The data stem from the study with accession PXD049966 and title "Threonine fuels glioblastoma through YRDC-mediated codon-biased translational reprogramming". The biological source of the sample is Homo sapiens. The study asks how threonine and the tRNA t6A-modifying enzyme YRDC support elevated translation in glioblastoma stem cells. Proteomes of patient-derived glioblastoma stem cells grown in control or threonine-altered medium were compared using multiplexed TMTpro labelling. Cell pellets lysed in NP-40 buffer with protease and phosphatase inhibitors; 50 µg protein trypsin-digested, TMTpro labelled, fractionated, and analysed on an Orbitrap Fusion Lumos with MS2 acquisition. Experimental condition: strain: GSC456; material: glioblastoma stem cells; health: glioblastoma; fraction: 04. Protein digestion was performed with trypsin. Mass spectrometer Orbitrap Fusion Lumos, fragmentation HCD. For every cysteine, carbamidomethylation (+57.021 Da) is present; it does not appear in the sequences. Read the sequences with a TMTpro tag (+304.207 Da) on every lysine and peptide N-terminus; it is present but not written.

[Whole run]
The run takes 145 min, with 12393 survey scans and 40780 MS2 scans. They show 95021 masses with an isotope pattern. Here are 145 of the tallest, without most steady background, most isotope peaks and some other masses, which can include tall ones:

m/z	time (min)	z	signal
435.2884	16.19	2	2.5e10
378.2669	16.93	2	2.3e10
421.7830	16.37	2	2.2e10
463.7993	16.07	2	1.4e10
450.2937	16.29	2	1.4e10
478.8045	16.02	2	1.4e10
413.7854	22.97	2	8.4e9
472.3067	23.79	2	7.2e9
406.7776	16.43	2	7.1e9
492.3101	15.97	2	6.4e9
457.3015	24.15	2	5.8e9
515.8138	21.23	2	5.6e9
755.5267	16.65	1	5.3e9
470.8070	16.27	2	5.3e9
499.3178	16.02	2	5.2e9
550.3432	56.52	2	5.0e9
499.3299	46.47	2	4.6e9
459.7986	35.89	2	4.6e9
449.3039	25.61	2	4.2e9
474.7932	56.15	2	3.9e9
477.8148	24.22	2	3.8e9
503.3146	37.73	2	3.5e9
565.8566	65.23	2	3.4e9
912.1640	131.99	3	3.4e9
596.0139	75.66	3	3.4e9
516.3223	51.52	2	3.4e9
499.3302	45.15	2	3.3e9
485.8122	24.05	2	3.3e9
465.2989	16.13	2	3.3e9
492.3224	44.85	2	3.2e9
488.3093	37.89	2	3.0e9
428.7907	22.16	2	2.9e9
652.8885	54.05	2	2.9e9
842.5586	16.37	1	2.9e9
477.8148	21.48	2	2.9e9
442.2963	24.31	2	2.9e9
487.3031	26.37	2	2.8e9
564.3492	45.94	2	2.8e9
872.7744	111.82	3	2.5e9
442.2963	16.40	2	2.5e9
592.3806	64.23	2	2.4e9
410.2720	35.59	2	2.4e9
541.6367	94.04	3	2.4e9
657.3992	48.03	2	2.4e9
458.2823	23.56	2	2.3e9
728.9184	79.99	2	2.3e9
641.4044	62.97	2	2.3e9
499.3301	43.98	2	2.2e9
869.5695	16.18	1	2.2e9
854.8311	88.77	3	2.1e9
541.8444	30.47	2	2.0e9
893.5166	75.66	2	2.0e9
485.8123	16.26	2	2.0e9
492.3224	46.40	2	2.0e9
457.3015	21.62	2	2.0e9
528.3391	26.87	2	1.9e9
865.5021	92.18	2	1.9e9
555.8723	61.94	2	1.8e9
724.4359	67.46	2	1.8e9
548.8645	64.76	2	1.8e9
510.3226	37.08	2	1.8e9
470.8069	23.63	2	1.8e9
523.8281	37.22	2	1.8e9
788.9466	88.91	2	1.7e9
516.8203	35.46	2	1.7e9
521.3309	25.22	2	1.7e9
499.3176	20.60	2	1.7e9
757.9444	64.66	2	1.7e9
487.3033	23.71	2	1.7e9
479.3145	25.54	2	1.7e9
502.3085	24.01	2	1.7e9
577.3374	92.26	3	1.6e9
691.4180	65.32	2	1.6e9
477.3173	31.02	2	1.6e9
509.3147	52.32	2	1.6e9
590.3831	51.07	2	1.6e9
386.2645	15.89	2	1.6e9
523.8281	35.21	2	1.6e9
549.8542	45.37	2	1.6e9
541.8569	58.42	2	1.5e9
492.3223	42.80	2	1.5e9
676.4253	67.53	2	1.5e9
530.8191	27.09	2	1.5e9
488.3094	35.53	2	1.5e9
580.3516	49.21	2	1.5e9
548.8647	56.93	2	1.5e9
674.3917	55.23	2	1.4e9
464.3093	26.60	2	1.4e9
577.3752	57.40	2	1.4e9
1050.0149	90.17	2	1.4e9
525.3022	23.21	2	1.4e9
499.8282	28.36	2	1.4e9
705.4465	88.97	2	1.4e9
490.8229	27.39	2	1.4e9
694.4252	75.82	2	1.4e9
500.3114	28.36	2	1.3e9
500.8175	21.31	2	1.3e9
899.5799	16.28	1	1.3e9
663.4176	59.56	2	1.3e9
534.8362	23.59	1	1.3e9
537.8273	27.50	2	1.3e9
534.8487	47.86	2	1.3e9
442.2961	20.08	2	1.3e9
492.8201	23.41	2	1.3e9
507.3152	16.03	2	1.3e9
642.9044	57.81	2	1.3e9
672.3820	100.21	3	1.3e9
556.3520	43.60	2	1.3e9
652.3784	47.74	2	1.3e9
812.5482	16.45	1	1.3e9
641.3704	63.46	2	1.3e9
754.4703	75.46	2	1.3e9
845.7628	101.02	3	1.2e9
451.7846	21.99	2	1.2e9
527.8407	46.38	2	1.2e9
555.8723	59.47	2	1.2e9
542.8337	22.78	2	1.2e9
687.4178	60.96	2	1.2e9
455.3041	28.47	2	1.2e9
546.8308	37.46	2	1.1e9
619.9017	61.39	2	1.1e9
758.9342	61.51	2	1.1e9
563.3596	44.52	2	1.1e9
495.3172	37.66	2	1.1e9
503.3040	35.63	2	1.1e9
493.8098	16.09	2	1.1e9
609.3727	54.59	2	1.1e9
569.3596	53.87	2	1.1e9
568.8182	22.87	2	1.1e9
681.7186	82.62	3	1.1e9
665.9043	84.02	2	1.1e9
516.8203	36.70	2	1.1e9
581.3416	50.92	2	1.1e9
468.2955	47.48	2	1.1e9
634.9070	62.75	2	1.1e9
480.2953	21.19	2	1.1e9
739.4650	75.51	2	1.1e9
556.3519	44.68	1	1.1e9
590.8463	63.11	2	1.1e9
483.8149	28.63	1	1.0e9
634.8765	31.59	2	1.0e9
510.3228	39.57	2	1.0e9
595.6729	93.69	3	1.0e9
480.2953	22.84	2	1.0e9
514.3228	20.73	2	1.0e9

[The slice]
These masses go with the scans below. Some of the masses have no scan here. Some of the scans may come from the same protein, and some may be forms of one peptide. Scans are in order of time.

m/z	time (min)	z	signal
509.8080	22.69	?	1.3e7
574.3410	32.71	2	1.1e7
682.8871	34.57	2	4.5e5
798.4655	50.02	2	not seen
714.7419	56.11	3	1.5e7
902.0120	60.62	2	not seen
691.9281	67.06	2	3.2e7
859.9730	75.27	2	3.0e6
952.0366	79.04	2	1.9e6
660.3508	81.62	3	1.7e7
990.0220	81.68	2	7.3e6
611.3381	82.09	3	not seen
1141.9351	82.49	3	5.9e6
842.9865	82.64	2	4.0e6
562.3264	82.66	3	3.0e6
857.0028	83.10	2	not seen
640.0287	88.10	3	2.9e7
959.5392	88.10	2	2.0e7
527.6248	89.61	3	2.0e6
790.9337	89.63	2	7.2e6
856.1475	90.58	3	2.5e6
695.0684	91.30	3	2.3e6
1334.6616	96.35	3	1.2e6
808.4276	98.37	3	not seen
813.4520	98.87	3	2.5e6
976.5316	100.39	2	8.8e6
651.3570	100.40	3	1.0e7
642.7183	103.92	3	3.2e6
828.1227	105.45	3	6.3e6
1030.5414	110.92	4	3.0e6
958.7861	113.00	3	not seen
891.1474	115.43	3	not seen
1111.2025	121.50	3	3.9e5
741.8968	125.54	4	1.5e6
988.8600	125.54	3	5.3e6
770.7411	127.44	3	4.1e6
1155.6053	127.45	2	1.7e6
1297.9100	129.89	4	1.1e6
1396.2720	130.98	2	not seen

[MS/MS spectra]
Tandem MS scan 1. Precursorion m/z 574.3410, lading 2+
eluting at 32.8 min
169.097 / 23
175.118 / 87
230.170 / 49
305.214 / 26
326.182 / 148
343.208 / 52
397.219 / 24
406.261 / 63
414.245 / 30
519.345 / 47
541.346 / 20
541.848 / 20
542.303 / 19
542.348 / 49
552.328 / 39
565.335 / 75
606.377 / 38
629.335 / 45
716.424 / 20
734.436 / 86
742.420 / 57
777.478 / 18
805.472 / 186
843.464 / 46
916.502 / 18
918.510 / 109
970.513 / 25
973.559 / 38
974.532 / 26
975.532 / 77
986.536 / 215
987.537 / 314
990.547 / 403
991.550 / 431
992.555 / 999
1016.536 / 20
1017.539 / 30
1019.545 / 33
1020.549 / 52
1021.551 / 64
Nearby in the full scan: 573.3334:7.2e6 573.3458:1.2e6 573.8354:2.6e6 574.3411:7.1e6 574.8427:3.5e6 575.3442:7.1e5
Top hit: TISQAPAR
Reliability: 99%
Assignments: {"y1": 175.12, "y3": 343.21, "y4": 414.25, "y5": 542.30, "y6": 629.34, "y7": 742.42, "b1": 406.26, "b2": 519.35, "b3": 606.38, "b4": 734.44, "b5": 805.47, "b7": 973.56, "y3-NH3": 326.18, "y4-NH3": 397.22, "b4-H2O": 716.42, "a5": 777.48, "parent-H2O++": 565.34, "tag ion": 305.21}

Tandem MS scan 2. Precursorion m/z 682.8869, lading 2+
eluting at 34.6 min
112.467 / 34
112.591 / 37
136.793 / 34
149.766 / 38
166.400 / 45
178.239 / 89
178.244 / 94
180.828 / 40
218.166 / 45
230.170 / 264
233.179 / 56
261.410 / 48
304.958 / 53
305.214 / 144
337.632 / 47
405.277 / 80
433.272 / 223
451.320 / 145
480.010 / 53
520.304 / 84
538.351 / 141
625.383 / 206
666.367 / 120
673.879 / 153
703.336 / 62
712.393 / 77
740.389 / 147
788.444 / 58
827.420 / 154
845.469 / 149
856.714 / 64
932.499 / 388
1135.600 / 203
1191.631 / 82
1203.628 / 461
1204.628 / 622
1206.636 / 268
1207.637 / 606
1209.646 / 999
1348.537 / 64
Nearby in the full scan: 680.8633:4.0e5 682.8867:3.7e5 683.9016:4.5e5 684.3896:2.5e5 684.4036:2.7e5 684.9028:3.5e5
Top hit: QSGYSSK
Reliability: 99%
Assignments: {"y1": 451.32, "y2": 538.35, "y3": 625.38, "y4": 788.44, "y5": 845.47, "y6": 932.50, "b1": 433.27, "b2": 520.30, "b4": 740.39, "b5": 827.42, "a1": 405.28, "a4": 712.39, "parent-H2O++": 673.88, "tag ion": 305.21}

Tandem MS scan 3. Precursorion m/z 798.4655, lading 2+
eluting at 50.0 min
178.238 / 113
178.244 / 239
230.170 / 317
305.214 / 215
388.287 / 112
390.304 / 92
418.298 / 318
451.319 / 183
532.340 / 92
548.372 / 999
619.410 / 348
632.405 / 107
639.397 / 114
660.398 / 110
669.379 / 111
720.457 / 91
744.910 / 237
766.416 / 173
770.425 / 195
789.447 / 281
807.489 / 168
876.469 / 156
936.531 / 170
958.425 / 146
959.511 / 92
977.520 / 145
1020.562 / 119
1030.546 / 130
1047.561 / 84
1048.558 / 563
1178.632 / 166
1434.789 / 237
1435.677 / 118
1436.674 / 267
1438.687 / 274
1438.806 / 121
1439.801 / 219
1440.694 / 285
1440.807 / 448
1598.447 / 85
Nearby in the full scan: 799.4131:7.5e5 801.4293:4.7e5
Top hit: LNQESTAPK
Reliability: 99%
Assignments: {"y1": 451.32, "y2": 548.37, "y3": 619.41, "y4": 720.46, "y5": 807.49, "y6": 936.53, "y8": 1178.63, "b1": 418.30, "b2": 532.34, "b3": 660.40, "b4": 789.45, "b5": 876.47, "b6": 977.52, "b7": 1048.56, "y7-NH3": 1047.56, "b6-H2O": 959.51, "b7-H2O": 1030.55, "a1": 390.30, "a3": 632.41, "a7": 1020.56, "tag ion": 305.21}

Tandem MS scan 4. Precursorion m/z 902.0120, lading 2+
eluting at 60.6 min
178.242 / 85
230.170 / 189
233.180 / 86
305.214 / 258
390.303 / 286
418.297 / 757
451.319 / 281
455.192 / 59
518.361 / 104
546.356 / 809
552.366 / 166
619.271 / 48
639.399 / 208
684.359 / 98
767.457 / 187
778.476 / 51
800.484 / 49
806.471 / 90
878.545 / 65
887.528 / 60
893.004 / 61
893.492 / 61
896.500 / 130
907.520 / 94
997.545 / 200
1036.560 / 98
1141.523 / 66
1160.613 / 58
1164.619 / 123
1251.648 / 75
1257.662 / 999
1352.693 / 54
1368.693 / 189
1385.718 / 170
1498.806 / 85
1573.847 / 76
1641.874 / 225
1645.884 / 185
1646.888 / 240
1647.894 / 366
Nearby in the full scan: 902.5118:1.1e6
Top hit: IQPYTEQSTK
Reliability: 99%
Assignments: {"y1": 451.32, "y2": 552.37, "y3": 639.40, "y4": 767.46, "y5": 896.50, "y6": 997.55, "y7": 1160.61, "y8": 1257.66, "y9": 1385.72, "b1": 418.30, "b2": 546.36, "b4": 806.47, "b5": 907.52, "b6": 1036.56, "b7": 1164.62, "b8": 1251.65, "b9": 1352.69, "y9-NH3": 1368.69, "y9-H2O++": 684.36, "a1": 390.30, "a2": 518.36, "a4": 778.48, "parent-H2O++": 893.00, "parent-NH3++": 893.49, "PYTEQ internal": 619.27, "tag ion": 305.21}

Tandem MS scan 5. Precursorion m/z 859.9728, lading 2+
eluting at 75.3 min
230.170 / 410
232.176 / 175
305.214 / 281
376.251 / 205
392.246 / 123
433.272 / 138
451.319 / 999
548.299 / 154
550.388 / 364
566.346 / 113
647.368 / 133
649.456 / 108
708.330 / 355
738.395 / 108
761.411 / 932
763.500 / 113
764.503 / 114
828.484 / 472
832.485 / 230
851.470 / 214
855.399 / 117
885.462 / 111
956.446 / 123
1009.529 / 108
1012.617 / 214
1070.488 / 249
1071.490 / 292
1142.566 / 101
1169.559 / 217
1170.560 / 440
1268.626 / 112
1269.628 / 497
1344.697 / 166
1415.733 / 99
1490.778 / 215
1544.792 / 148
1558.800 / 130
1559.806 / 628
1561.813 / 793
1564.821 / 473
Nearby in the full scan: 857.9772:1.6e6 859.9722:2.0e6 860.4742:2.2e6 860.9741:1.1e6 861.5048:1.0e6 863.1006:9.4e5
Top hit: AGCDFTNVVK
Reliability: 98%
Assignments: {"y1": 451.32, "y2": 550.39, "y3": 649.46, "y4": 763.50, "b1": 376.25, "b2": 433.27, "b4": 708.33, "b5": 855.40, "b6": 956.45, "b7": 1070.49, "b8": 1169.56, "b9": 1268.63, "tag ion": 305.21, "b7 iso1": 1071.49}

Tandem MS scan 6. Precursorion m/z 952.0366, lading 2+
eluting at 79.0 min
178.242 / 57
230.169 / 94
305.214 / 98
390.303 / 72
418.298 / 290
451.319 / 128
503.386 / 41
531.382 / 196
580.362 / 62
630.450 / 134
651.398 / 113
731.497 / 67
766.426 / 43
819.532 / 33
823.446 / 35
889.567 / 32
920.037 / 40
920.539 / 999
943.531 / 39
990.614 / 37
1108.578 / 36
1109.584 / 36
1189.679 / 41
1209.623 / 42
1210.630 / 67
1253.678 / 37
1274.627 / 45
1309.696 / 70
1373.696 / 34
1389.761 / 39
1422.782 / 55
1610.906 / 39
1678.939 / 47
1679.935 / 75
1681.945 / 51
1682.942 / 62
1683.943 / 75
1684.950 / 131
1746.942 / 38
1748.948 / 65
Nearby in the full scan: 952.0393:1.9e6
Top hit: LIVTSATM(ox)DAEK
Reliability: 99%
Assignments: {"y1": 451.32, "y2": 580.36, "y3": 651.40, "y4": 766.43, "b1": 418.30, "b2": 531.38, "b3": 630.45, "b4": 731.50, "b6": 889.57, "b7": 990.61, "y8-CH4SO": 1108.58, "y9-CH4SO": 1209.62, "a1": 390.30, "a2": 503.39, "parent-CH4SO++": 920.04, "parent-NH3++": 943.53, "tag ion": 305.21, "y8-CH4SO iso1": 1109.58}

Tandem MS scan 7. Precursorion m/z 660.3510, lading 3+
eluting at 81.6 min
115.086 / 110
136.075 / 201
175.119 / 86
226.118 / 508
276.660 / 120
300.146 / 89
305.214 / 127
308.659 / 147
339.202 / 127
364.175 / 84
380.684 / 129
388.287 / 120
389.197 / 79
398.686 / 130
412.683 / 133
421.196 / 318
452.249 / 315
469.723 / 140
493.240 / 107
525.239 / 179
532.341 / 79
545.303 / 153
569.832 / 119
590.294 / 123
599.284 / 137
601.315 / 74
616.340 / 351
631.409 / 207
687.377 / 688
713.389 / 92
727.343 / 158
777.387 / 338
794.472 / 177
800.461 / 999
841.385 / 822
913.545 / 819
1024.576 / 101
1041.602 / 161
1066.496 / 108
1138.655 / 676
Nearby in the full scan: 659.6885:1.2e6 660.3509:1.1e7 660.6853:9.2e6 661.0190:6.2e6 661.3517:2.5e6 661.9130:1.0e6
Top hit: M(ox)M(ox)QNPQILAALQER
Reliability: 99%
Assignments: {"y1": 175.12, "y4": 545.30, "y5": 616.34, "y6": 687.38, "y7": 800.46, "y8": 913.55, "y9": 1041.60, "y10": 1138.66, "y10++": 569.83, "b1": 452.25, "b2": 599.28, "b3": 727.34, "b4": 841.39, "b6": 1066.50, "y9-NH3": 1024.58, "b4-CH4SO": 777.39, "PQ internal": 226.12, "PQI internal": 339.20, "tag ion": 305.21}

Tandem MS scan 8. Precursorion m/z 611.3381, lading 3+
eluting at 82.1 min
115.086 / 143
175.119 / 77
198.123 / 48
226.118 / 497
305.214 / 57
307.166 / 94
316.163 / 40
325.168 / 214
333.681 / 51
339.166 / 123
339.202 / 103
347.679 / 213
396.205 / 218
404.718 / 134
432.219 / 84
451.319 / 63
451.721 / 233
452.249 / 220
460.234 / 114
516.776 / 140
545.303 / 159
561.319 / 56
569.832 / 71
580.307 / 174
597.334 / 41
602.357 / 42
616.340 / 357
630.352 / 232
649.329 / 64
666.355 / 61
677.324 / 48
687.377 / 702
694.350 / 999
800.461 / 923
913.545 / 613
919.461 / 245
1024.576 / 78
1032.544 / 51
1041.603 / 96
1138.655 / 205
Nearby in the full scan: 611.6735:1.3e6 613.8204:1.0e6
Compared with scan 7, this peptide measures about 147.04 Da lighter. Shared peaks include that scan's y4, y5, y6, y7, y8, y9, y10 and y10++. Shifted by that mass: scan 7's b3 to 580.31 (b2 here), b4 to 694.35 (b3 here), b6 to 919.46 (b5 here).
Top hit: M(ox)QNPQILAALQER
Reliability: 99%
Assignments: {"y1": 175.12, "y3": 432.22, "y4": 545.30, "y5": 616.34, "y6": 687.38, "y7": 800.46, "y8": 913.55, "y9": 1041.60, "y10": 1138.66, "y10++": 569.83, "b1": 452.25, "b2": 580.31, "b3": 694.35, "b5": 919.46, "b6": 1032.54, "y9-NH3": 1024.58, "y10-NH3++": 561.32, "b3-CH4SO": 630.35, "b3-NH3": 677.32, "a3": 666.36, "PQ-CO internal": 198.12, "PQ internal": 226.12, "PQI internal": 339.20, "tag ion": 305.21}

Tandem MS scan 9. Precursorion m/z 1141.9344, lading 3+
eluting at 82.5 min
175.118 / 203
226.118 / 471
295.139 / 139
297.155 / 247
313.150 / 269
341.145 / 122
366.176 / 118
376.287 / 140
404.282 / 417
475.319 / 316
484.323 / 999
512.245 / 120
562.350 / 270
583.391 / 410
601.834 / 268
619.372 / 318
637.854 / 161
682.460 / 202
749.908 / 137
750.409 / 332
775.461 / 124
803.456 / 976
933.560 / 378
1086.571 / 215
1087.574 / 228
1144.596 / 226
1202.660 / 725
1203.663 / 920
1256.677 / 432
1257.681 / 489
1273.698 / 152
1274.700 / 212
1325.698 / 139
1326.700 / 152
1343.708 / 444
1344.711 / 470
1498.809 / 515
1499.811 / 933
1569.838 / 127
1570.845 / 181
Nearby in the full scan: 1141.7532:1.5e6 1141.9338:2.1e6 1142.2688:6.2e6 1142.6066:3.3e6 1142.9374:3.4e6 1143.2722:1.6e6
Top hit: VASGPSPGEGISPQSAQAPQAPGDNHVVPVLR
Reliability: 99%
Assignments: {"y1": 175.12, "y4": 484.32, "y5": 583.39, "y6": 682.46, "y8": 933.56, "y11": 1202.66, "y11++": 601.83, "y12": 1273.70, "y14": 1498.81, "y14++": 749.91, "y15": 1569.84, "b1": 404.28, "b2": 475.32, "b3": 562.35, "b4": 619.37, "b6": 803.46, "b9": 1086.57, "b11": 1256.68, "b12": 1343.71, "b12-H2O": 1325.70, "a1": 376.29, "a6": 775.46, "PQ internal": 226.12, "SPQ-H2O internal": 295.14, "QAP internal": 297.16, "SPQ internal": 313.15, "PGEG internal": 341.15, "PQSAQ internal": 512.25, "b9 iso1": 1087.57, "y11 iso1": 1203.66, "b11 iso1": 1257.68, "y12 iso1": 1274.70, "b12-H2O iso1": 1326.70, "b12 iso1": 1344.71, "y14 iso1": 1499.81, "y15 iso1": 1570.85}

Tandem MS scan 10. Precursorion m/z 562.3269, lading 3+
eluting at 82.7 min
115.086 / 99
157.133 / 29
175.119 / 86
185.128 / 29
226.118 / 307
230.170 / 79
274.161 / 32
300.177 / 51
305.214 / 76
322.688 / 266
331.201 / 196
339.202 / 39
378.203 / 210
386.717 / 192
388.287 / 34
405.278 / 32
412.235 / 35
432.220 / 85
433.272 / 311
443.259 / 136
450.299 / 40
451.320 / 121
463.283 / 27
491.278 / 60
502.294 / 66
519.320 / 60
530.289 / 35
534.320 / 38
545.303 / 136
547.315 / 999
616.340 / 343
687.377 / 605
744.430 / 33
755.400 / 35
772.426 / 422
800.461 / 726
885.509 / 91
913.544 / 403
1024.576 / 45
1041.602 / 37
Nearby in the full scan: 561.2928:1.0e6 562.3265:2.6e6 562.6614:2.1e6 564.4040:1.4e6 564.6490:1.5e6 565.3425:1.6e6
Against scan 8, the neutral mass is about 147.03 Da lighter. Shared peaks include scan 8's y1, y3, y4, y5, y6, y7, y8 and y9. Shifted by that mass: that scan's b2 to 433.27 (b1 here), b3 to 547.32 (b2 here), b5 to 772.43 (b4 here), b6 to 885.51 (b5 here).
Top hit: QNPQILAALQER
Reliability: 99%
Assignments: {"y1": 175.12, "y3": 432.22, "y4": 545.30, "y5": 616.34, "y6": 687.38, "y7": 800.46, "y8": 913.54, "y9": 1041.60, "b1": 433.27, "b2": 547.32, "b4": 772.43, "b5": 885.51, "y9-NH3": 1024.58, "b2-NH3": 530.29, "b4-NH3": 755.40, "a1": 405.28, "a2": 519.32, "a4": 744.43, "LA-CO internal": 157.13, "LA internal": 185.13, "PQ internal": 226.12, "PQI internal": 339.20, "tag ion": 305.21}

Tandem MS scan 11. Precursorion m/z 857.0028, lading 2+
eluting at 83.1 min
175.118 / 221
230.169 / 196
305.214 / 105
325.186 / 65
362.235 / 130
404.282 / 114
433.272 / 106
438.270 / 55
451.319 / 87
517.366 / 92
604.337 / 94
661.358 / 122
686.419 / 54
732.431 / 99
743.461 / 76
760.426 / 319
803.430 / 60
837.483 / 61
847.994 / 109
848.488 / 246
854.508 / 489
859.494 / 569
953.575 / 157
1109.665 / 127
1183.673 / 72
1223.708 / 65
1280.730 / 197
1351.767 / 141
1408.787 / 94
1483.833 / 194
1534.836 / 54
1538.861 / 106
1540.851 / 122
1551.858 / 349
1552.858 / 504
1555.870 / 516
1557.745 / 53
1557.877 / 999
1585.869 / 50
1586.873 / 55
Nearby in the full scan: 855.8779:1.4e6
Top hit: GAGNGVVPAGVILER
Reliability: 99%
Assignments: {"y1": 175.12, "y6": 686.42, "y8": 854.51, "y9": 953.58, "y11": 1109.67, "y12": 1223.71, "y13": 1280.73, "y14": 1351.77, "b1": 362.24, "b2": 433.27, "b4": 604.34, "b5": 661.36, "b6": 760.43, "b7": 859.49, "b11": 1183.67, "y8-NH3": 837.48, "a6": 732.43, "parent-H2O++": 847.99, "parent-NH3++": 848.49, "VPAG internal": 325.19, "PAGVI internal": 438.27, "tag ion": 305.21}

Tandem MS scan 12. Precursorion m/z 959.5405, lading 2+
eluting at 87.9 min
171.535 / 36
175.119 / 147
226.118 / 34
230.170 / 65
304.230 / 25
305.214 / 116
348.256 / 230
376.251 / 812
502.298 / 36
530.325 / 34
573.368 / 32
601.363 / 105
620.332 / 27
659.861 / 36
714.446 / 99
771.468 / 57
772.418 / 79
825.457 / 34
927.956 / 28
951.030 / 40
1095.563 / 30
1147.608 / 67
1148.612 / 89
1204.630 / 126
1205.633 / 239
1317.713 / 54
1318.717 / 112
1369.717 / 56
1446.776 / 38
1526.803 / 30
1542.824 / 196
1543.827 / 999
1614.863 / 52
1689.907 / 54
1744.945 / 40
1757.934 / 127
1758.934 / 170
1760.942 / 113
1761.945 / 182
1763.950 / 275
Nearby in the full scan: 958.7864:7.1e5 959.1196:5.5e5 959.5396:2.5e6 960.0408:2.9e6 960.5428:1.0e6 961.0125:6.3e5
Top hit: APGAIGPYSQAVLVDR
Reliability: 99%
Assignments: {"y1": 175.12, "y4": 502.30, "y10": 1147.61, "y11": 1204.63, "y15": 1542.82, "b1": 376.25, "b3": 530.33, "b4": 601.36, "b5": 714.45, "b6": 771.47, "b11": 1317.71, "a1": 348.26, "a4": 573.37, "parent-NH3++": 951.03, "PGA internal": 226.12, "tag ion": 305.21, "y10 iso1": 1148.61}

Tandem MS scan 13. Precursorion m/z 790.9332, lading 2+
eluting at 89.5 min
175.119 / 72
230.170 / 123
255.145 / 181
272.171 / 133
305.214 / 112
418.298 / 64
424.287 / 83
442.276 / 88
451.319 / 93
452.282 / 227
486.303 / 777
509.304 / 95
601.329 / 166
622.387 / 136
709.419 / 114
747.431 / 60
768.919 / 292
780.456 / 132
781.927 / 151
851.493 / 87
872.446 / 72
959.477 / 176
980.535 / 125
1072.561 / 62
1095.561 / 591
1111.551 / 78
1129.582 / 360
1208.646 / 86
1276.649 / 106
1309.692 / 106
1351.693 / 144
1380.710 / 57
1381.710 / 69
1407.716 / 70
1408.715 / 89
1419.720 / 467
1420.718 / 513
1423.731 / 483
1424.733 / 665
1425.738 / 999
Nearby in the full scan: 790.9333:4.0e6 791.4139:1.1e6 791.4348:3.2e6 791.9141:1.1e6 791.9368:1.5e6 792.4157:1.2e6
Top hit: FGLSAAEDITPR
Reliability: 99%
Assignments: {"y1": 175.12, "y2": 272.17, "y4": 486.30, "y5": 601.33, "y8": 872.45, "y9": 959.48, "y10": 1072.56, "y11": 1129.58, "b1": 452.28, "b2": 509.30, "b3": 622.39, "b4": 709.42, "b5": 780.46, "b6": 851.49, "b7": 980.54, "b8": 1095.56, "b9": 1208.65, "b10": 1309.69, "y2-NH3": 255.15, "a1": 424.29, "parent-H2O++": 781.93, "tag ion": 305.21}

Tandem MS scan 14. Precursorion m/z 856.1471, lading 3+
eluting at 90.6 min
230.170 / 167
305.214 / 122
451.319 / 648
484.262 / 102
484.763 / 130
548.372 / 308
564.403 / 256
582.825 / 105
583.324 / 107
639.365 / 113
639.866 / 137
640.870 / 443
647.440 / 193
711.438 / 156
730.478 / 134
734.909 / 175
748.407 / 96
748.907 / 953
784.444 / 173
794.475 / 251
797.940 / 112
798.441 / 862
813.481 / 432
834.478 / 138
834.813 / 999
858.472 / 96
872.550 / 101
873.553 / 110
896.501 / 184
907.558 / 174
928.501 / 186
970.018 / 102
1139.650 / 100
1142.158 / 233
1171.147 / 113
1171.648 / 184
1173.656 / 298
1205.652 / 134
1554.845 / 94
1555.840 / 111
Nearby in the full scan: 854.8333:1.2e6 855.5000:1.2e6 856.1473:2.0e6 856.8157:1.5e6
Top hit: GKIEEDSEVLM(ox)M(ox)IK
Reliability: 99%
Assignments: {"y1": 451.32, "y2": 564.40, "y3": 711.44, "y4": 858.47, "b6++": 640.87, "b8++": 748.91, "b9++": 798.44, "b11++": 928.50, "y3-CH4SO": 647.44, "y4-CH4SO": 794.48, "y5-CH4SO": 907.56, "parent-CH4SO+++": 834.81, "tag ion": 305.21}

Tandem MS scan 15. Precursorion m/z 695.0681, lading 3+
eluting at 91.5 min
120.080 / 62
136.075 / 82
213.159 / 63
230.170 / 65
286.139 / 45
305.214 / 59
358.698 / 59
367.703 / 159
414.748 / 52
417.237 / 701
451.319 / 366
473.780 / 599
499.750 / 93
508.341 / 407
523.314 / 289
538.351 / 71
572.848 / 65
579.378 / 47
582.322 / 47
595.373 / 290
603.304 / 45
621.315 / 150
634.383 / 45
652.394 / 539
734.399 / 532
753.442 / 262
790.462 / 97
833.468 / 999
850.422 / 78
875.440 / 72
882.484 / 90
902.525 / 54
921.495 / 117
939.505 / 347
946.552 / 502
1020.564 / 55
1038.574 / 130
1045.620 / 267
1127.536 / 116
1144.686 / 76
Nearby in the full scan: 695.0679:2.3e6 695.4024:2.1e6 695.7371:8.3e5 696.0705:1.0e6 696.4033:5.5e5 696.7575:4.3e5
Top hit: DNSIVIVVGETGSGK
Reliability: 99%
Assignments: {"y1": 451.32, "y2": 508.34, "y3": 595.37, "y4": 652.39, "y5": 753.44, "y6": 882.48, "y7": 939.51, "y8": 1038.57, "b3": 621.32, "b4": 734.40, "b5": 833.47, "b6": 946.55, "b7": 1045.62, "b8": 1144.69, "y4-H2O": 634.38, "y7-H2O": 921.50, "y8-H2O": 1020.56, "b3-H2O": 603.30, "IV internal": 213.16, "VGE internal": 286.14, "tag ion": 305.21}

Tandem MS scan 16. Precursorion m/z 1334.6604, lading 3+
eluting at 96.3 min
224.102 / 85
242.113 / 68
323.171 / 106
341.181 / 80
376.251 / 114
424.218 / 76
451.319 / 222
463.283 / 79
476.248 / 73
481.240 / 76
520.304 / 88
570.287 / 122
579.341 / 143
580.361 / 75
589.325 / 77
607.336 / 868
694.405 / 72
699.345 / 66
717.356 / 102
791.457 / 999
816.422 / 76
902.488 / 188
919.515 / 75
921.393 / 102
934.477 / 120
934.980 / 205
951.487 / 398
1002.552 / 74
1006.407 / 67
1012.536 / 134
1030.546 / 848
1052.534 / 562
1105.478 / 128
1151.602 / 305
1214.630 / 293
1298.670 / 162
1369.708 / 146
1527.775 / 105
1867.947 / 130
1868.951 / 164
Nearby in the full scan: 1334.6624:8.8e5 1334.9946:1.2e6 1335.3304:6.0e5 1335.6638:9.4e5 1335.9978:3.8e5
Top hit: ASGSPPTQPSPASDSGSGYVPGSVSAAFVTCPNEK
Reliability: 99%
Assignments: {"y1": 451.32, "y2": 580.36, "y3": 694.41, "y4": 791.46, "y5": 951.49, "y5++": 476.25, "y6": 1052.53, "y7": 1151.60, "y8": 1298.67, "y9": 1369.71, "y11": 1527.78, "y15": 1867.95, "y15++": 934.48, "b1": 376.25, "b2": 463.28, "b3": 520.30, "b4": 607.34, "b7": 902.49, "b8": 1030.55, "b10": 1214.63, "b4-H2O": 589.33, "b8-H2O": 1012.54, "a4": 579.34, "a8": 1002.55, "GSP-H2O internal": 224.10, "GSP internal": 242.11, "VPGS internal": 341.18, "PPTQ internal": 424.22, "y15++ iso1": 934.98, "y15 iso1": 1868.95}

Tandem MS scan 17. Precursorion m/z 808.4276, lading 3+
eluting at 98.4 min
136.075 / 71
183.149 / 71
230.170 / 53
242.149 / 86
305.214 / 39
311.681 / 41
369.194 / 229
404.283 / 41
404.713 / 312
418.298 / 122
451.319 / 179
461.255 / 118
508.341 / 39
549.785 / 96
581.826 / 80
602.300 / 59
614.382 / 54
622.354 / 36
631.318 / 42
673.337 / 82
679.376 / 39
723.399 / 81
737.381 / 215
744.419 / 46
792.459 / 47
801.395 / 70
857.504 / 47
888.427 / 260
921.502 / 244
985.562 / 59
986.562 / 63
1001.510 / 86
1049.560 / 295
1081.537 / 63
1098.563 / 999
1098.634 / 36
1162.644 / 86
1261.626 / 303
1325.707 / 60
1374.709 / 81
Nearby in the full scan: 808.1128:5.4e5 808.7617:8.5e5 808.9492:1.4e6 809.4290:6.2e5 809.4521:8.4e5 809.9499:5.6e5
Top hit: IGM(ox)DALQIYPISQANANQR
Reliability: 99%
Assignments: {"y5": 602.30, "y6": 673.34, "y7": 801.40, "y8": 888.43, "y9": 1001.51, "y10": 1098.56, "y10++": 549.79, "y11": 1261.63, "y11++": 631.32, "y12": 1374.71, "b1": 418.30, "b3": 622.35, "b4": 737.38, "b6": 921.50, "b7": 1049.56, "b8": 1162.64, "b9": 1325.71, "y10-NH3": 1081.54, "b5-CH4SO": 744.42, "b6-CH4SO": 857.50, "b7-CH4SO": 985.56, "LQ internal": 242.15, "immonium Y": 136.08, "tag ion": 305.21, "b7-CH4SO iso1": 986.56}

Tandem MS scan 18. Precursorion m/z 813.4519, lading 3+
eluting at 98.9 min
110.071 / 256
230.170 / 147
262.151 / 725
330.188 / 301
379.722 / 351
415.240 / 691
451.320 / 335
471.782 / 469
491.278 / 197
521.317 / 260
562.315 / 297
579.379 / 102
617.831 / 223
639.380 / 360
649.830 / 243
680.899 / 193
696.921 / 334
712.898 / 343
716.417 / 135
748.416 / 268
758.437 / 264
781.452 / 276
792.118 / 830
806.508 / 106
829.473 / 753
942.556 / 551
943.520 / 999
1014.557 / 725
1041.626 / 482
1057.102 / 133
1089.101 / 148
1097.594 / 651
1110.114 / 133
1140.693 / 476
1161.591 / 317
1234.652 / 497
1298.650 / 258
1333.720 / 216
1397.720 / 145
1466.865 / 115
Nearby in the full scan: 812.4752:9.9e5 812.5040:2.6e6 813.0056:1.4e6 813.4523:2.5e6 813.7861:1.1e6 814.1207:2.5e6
Top hit: ADAPVALVVHM(ox)APASVLVDSR
Reliability: 99%
Assignments: {"y2": 262.15, "y9": 943.52, "y10": 1014.56, "y11": 1161.59, "y12": 1298.65, "y12++": 649.83, "y13": 1397.72, "b2": 491.28, "b3": 562.32, "b5": 758.44, "b6": 829.47, "b7": 942.56, "b8": 1041.63, "b9": 1140.69, "b10++": 639.38, "b11++": 712.90, "b12++": 748.42, "b19++": 1089.10, "y11-CH4SO": 1097.59, "y12-CH4SO": 1234.65, "y12-CH4SO++": 617.83, "y13-CH4SO": 1333.72, "parent-CH4SO+++": 792.12, "immonium H": 110.07}

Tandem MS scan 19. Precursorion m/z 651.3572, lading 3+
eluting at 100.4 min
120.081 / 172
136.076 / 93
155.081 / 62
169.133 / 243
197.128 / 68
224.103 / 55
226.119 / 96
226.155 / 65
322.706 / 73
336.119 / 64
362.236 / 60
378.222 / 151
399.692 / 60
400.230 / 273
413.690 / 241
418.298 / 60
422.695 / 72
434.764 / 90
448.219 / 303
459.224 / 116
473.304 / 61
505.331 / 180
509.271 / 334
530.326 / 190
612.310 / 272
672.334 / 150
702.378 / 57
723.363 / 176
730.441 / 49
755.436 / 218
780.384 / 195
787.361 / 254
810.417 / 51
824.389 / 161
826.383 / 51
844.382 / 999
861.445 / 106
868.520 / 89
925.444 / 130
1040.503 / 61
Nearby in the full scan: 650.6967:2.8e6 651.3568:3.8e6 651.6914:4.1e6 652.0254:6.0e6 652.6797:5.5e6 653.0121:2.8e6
Top hit: PAGPQLFLPDPDPQR
Reliability: 99%
Assignments: {"y3": 400.23, "y5": 612.31, "y7": 824.39, "b2": 473.30, "b3": 530.33, "b5": 755.44, "b6": 868.52, "AGP internal": 226.12, "immonium F": 120.08}

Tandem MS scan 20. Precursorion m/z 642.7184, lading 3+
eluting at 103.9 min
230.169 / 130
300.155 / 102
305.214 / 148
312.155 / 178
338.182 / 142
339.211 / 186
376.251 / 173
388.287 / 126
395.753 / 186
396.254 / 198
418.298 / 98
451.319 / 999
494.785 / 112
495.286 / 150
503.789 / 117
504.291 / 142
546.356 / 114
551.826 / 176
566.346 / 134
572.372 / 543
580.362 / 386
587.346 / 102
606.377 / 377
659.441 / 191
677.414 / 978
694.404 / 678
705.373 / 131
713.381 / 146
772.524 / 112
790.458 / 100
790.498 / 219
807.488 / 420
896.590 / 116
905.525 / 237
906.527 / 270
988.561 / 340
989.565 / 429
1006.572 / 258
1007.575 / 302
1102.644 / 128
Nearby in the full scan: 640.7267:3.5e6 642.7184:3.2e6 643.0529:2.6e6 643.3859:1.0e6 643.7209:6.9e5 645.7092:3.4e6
Top hit: TSIAIDTIINQ(deam)K
Reliability: 98%
Assignments: {"y1": 451.32, "y2": 580.36, "y3": 694.40, "y4": 807.49, "b3": 606.38, "b4": 677.41, "b5": 790.50, "b6": 905.53, "b7": 1006.57, "y4-NH3": 790.46, "b7-H2O": 988.56, "AID internal": 300.16, "tag ion": 305.21, "b6 iso1": 906.53, "b7 iso1": 1007.58}

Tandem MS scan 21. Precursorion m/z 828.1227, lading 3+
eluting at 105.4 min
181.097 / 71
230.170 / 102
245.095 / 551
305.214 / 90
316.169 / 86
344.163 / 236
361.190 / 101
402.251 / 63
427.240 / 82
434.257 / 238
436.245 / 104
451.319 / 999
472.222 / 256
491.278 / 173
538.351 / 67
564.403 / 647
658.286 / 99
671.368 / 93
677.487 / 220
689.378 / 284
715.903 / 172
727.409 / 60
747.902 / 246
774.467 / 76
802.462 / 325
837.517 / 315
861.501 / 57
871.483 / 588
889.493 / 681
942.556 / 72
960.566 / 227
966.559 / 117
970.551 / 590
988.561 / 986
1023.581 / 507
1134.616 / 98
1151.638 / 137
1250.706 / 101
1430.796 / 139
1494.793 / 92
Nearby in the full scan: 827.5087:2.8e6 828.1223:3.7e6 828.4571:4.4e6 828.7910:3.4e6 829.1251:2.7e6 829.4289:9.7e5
Top hit: EGPTLSVPM(ox)VQGECLLK
Reliability: 99%
Assignments: {"y1": 451.32, "y2": 564.40, "y3": 677.49, "y4": 837.52, "y5": 966.56, "y6": 1023.58, "y7": 1151.64, "y8": 1250.71, "y10": 1494.79, "y10++": 747.90, "b1": 434.26, "b2": 491.28, "b4": 689.38, "b5": 802.46, "b6": 889.49, "b7": 988.56, "y7-NH3": 1134.62, "y10-CH4SO": 1430.80, "y10-CH4SO++": 715.90, "b4-H2O": 671.37, "b6-H2O": 871.48, "b7-H2O": 970.55, "a5": 774.47, "a6": 861.50, "a7": 960.57, "PM(ox) internal": 245.10, "VPM(ox) internal": 344.16, "PM(ox)VQ internal": 472.22, "PM(ox)VQGE internal": 658.29, "tag ion": 305.21}

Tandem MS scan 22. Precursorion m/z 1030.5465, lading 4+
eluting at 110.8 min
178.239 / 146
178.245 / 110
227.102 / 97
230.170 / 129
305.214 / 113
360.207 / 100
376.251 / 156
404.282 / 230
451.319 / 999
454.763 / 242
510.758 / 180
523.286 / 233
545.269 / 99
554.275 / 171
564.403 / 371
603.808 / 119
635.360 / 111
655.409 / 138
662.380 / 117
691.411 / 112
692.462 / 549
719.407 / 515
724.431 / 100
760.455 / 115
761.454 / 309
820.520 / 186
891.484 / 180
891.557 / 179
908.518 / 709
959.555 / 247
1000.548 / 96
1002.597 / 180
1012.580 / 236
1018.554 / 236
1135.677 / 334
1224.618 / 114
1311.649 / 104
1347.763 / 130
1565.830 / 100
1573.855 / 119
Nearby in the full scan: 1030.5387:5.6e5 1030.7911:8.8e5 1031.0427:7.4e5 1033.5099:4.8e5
Top hit: AM(ox)PVPTTPEFQSPVTTDQPISPEPITQPSCIK as its M+1 isotope
Reliability: 90%
Assignments: {"y1": 451.32, "y2": 564.40, "y3": 724.43, "y5": 908.52, "y5++": 454.76, "y9": 1347.76, "y11": 1573.86, "b1": 376.25, "b2": 523.29, "b4": 719.41, "b7": 1018.55, "y5-NH3": 891.48, "b4-CH4SO": 655.41, "b7-H2O": 1000.55, "a4": 691.41, "PE internal": 227.10, "tag ion": 305.21}

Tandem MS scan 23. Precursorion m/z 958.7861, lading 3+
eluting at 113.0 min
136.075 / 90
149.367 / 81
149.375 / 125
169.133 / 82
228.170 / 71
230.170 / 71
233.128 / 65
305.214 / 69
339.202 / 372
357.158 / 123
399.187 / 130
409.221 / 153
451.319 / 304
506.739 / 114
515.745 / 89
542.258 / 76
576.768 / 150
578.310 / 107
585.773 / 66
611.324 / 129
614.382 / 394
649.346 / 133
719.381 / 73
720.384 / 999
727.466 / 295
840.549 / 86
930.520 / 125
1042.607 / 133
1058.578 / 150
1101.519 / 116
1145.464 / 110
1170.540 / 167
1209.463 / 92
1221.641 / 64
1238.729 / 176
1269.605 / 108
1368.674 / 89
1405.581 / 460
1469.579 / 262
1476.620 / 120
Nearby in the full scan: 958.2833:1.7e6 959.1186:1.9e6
Top hit: ASDAAPLQYLAPYSGCSM(ox)GEYFR
Reliability: 90%
Assignments: {"y10": 1209.46, "y12": 1469.58, "b3": 578.31, "b4": 649.35, "b5": 720.38, "b7": 930.52, "b8": 1058.58, "b9": 1221.64, "y10-CH4SO": 1145.46, "y12-CH4SO": 1405.58, "y13-CH4SO": 1476.62, "PLQ internal": 339.20, "immonium Y": 136.08, "tag ion": 305.21}

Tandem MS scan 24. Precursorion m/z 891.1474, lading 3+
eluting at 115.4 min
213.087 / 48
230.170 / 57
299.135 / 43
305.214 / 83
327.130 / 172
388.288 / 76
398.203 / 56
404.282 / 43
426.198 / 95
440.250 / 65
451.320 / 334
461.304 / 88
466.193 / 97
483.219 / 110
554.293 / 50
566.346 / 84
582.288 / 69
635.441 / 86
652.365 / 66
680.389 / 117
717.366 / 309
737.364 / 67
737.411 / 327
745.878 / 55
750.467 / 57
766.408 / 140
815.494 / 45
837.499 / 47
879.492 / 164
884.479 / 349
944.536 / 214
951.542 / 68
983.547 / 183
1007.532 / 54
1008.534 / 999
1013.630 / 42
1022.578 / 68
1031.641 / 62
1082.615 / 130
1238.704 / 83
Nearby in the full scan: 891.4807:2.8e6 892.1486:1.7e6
Top hit: M(ox)SLNLEPDNVGVVVFGNDK
Reliability: 99%
Assignments: {"y1": 451.32, "y2": 566.35, "y3": 680.39, "y4": 737.41, "y5": 884.48, "y6": 983.55, "y7": 1082.62, "y9": 1238.70, "b3": 652.37, "b4": 766.41, "b5": 879.49, "b6": 1008.53, "b5-CH4SO": 815.49, "b6-CH4SO": 944.54, "PD internal": 213.09, "PDN internal": 327.13, "PDNV internal": 426.20, "PDNVG internal": 483.22, "PDNVGV internal": 582.29, "tag ion": 305.21}

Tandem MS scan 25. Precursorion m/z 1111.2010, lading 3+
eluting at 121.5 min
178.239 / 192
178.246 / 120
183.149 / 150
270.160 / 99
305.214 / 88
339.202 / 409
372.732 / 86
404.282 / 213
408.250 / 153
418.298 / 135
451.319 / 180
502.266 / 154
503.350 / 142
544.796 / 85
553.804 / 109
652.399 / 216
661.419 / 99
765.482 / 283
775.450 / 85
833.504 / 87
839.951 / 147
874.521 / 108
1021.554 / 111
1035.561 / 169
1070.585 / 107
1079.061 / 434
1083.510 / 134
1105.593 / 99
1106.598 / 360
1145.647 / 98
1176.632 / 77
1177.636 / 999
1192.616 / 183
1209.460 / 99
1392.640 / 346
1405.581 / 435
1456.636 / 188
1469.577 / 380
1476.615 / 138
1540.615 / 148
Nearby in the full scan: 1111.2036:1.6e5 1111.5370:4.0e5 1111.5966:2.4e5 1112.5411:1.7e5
Against scan 23, this peptide measures about 457.24 Da heavier. The peaks in common include scan 23's y10 and y12. Shifted by that mass: that scan's b3 to 1035.56 (b8 here), b4 to 1106.60 (b9 here), b5 to 1177.64 (b10 here).
Top hit: VVSATASDAAPLQYLAPYSGCSM(ox)GEYFR
Reliability: 90%
Assignments: {"y10": 1209.46, "y12": 1469.58, "y13": 1540.62, "b1": 404.28, "b2": 503.35, "b4": 661.42, "b6": 833.50, "b8": 1035.56, "b9": 1106.60, "b10": 1177.64, "y12-CH4SO": 1405.58, "y13-CH4SO": 1476.62, "PLQ internal": 339.20, "PLQY internal": 502.27, "tag ion": 305.21}

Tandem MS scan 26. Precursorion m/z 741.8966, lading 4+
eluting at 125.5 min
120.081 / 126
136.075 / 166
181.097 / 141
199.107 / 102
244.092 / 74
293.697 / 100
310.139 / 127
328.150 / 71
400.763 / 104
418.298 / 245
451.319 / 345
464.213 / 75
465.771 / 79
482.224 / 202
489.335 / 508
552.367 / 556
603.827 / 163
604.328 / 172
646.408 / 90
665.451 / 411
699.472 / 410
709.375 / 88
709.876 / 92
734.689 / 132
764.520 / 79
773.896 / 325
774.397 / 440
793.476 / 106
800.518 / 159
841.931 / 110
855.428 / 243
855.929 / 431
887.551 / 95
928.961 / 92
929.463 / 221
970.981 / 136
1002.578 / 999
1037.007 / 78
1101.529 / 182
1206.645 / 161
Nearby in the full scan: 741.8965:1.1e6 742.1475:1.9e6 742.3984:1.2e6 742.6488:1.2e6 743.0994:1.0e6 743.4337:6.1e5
Top hit: VLEFHFEPNEYFTNEVLTK
Reliability: 98%
Assignments: {"y1": 451.32, "y2": 552.37, "y3": 665.45, "y4": 764.52, "b3": 646.41, "b4": 793.48, "b5++": 465.77, "b7": 1206.65, "b7++": 603.83, "b9++": 709.38, "b10++": 773.90, "b11++": 855.43, "b12++": 928.96, "b13-NH3++": 970.98, "immonium F": 120.08, "immonium Y": 136.08, "b7++ iso1": 604.33, "b9++ iso1": 709.88, "b10++ iso1": 774.40, "b11++ iso1": 855.93}

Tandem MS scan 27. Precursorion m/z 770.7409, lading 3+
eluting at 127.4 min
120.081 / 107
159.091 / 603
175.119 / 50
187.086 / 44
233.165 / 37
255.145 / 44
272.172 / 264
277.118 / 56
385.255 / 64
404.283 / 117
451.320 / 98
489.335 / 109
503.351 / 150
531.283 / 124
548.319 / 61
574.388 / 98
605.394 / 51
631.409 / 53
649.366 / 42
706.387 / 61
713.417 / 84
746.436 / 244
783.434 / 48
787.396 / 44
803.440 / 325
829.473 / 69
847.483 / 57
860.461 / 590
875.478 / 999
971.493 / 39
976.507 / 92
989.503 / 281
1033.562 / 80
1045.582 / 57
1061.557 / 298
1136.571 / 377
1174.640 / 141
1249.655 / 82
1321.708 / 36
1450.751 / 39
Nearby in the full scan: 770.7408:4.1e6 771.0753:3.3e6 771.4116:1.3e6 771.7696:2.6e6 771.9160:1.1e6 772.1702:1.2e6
Top hit: VVAGDEWLFEGPGTYIPR
Reliability: 99%
Assignments: {"y1": 175.12, "y2": 272.17, "y3": 385.26, "y4": 548.32, "y5": 649.37, "y6": 706.39, "y7": 803.44, "y8": 860.46, "y9": 989.50, "y10": 1136.57, "y11": 1249.66, "b1": 404.28, "b2": 503.35, "b3": 574.39, "b4": 631.41, "b5": 746.44, "b6": 875.48, "b7": 1061.56, "b8": 1174.64, "b9": 1321.71, "b10": 1450.75, "y2-NH3": 255.15, "y9-H2O": 971.49, "a6": 847.48, "a7": 1033.56, "FE internal": 277.12, "immonium F": 120.08, "immonium W": 159.09}

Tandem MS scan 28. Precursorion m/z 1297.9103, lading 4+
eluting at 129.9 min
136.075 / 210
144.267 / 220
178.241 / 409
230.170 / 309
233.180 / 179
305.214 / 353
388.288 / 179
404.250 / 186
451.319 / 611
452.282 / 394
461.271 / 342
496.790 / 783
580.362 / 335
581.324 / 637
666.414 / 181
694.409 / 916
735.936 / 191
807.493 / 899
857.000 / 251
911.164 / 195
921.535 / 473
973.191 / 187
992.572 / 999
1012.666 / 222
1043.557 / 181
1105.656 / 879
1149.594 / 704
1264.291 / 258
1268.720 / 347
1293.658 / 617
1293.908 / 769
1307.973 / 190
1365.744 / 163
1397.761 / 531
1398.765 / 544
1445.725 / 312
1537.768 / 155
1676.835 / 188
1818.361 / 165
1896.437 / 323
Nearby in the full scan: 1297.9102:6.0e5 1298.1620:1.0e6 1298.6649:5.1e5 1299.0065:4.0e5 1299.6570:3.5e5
Top hit: FEIINAIYEPTEEECEWKPDEEDEISEELKEK as its M+1 isotope
Reliability: 99%
Assignments: {"y1": 451.32, "y2": 580.36, "y3": 1012.67, "y7++": 735.94, "y9++": 857.00, "y12++": 1043.56, "y14++": 1149.59, "y15++": 1365.74, "y23+++": 1264.29, "b1": 452.28, "b2": 581.32, "b3": 694.41, "b4": 807.49, "b5": 921.54, "b6": 992.57, "b7": 1105.66, "b8": 1268.72, "b9": 1397.76, "b18++": 1445.73, "a3": 666.41, "immonium Y": 136.08, "tag ion": 305.21, "b9 iso1": 1398.77}

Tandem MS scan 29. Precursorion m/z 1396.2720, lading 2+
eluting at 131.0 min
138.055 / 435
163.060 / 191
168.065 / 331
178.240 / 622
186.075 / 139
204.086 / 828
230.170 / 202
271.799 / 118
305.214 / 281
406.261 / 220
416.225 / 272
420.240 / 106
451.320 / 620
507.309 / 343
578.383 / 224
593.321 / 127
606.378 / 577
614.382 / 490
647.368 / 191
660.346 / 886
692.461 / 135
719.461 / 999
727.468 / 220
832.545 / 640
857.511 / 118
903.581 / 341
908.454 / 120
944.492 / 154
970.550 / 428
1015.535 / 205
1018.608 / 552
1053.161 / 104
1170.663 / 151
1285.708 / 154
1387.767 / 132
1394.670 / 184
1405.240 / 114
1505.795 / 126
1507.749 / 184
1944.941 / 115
Top hit: TTVLLADINDFNTVNEIYK
Reliability: 99%
Assignments: {"y1": 451.32, "y2": 614.38, "y3": 727.47, "y5": 970.55, "y7": 1170.66, "b1": 406.26, "b2": 507.31, "b3": 606.38, "b4": 719.46, "b5": 832.55, "b6": 903.58, "b7": 1018.61, "a3": 578.38, "parent-NH3++": 1387.77, "tag ion": 305.21}

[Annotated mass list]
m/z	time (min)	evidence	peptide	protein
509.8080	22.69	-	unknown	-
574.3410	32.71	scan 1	TISQAPAR	ELAC2
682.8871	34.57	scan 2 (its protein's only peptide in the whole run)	QSGYSSK	MYO9A (rests on one peptide)
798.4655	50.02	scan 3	LNQESTAPK	MDC1
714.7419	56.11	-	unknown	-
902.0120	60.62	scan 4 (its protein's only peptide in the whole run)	IQPYTEQSTK	KIAA0319L (rests on one peptide)
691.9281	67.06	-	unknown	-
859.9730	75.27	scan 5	AGCDFTNVVK	RIDA
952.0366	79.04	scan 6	LIVTSATM(ox)DAEK	DHX38
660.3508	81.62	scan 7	M(ox)M(ox)QNPQILAALQER	NAP1L1
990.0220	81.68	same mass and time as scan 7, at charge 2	M(ox)M(ox)QNPQILAALQER	NAP1L1
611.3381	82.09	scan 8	M(ox)QNPQILAALQER	NAP1L1
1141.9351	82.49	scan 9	VASGPSPGEGISPQSAQAPQAPGDNHVVPVLR	MVP
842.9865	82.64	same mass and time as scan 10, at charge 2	QNPQILAALQER	NAP1L1
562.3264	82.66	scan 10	QNPQILAALQER	NAP1L1
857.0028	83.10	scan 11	GAGNGVVPAGVILER	MDC1
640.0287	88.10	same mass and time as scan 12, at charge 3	APGAIGPYSQAVLVDR	RIDA
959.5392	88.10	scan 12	APGAIGPYSQAVLVDR	RIDA
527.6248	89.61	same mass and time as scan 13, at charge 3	FGLSAAEDITPR	PAXX
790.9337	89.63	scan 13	FGLSAAEDITPR	PAXX
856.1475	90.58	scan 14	GKIEEDSEVLM(ox)M(ox)IK	CUTA
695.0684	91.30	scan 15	DNSIVIVVGETGSGK	DHX38
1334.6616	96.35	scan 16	ASGSPPTQPSPASDSGSGYVPGSVSAAFVTCPNEK	CUTA
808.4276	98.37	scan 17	IGM(ox)DALQIYPISQANANQR	DHX38
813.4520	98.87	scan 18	ADAPVALVVHM(ox)APASVLVDSR	ELAC2
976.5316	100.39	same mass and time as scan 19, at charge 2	PAGPQLFLPDPDPQR	PAXX
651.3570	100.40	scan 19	PAGPQLFLPDPDPQR	PAXX
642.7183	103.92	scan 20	TSIAIDTIINQ(deam)K	ATP5F1A
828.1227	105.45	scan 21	EGPTLSVPM(ox)VQGECLLK	ELAC2
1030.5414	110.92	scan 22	AM(ox)PVPTTPEFQSPVTTDQPISPEPITQPSCIK as its M+1 isotope	MDC1
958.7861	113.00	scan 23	ASDAAPLQYLAPYSGCSM(ox)GEYFR	ATP5F1A
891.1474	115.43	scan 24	M(ox)SLNLEPDNVGVVVFGNDK	ATP5F1A
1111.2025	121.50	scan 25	VVSATASDAAPLQYLAPYSGCSM(ox)GEYFR	ATP5F1A
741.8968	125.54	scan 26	VLEFHFEPNEYFTNEVLTK	NAP1L1
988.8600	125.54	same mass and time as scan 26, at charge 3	VLEFHFEPNEYFTNEVLTK	NAP1L1
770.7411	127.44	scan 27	VVAGDEWLFEGPGTYIPR	MVP
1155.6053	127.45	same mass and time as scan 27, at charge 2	VVAGDEWLFEGPGTYIPR	MVP
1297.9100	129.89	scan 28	FEIINAIYEPTEEECEWKPDEEDEISEELKEK as its M+1 isotope	NAP1L1
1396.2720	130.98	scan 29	TTVLLADINDFNTVNEIYK	RIDA

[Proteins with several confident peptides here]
- Scans 1, 18 and 21: 3 peptides of Zinc phosphodiesterase ELAC protein 2 (ELAC2, Q9BQ52). These scans cover residues 21-28, 333-353 and 408-424 of its 826 residues.
- Scans 3, 11 and 22: 3 peptides of Mediator of DNA damage checkpoint protein 1 (MDC1, Q14676). These scans cover residues 277-291, 1691-1722 and 1886-1894 of its 2089 residues.
- Scans 5, 12 and 29: 3 peptides of 2-iminobutanoate/2-iminopropanoate deaminase (RIDA, P52758). These scans cover residues 14-29 and 69-97 of its 137 residues.
- Scans 6, 15 and 17: 3 peptides of Pre-mRNA-splicing factor ATP-dependent RNA helicase PRP16 (DHX38, Q92620). These scans cover residues 547-561, 680-691 and 835-853 of its 1227 residues.
- Scans 7, 8, 10, 26 and 28: 5 peptides of Nucleosome assembly protein 1-like 1 (NAP1L1, P55209). These scans cover residues 42-55, 118-149 and 213-231 of its 391 residues.
- Scans 9 and 27: 2 peptides of Major vault protein (MVP, Q14764). These scans cover residues 137-154 and 862-893 of its 893 residues.
- Scans 13 and 19: 2 peptides of Protein PAXX (PAXX, Q9BUH6). These scans cover residues 64-75 and 155-169 of its 204 residues.
- Scans 14 and 16: 2 peptides of Protein CutA (CUTA, O60888). These scans cover residues 45-79 and 111-124 of its 179 residues.
- Scans 20, 23, 24 and 25: 4 peptides of ATP synthase F(1) complex subunit alpha, mitochondrial (ATP5F1A, P25705). These scans cover residues 105-123, 219-230 and 274-301 of its 553 residues.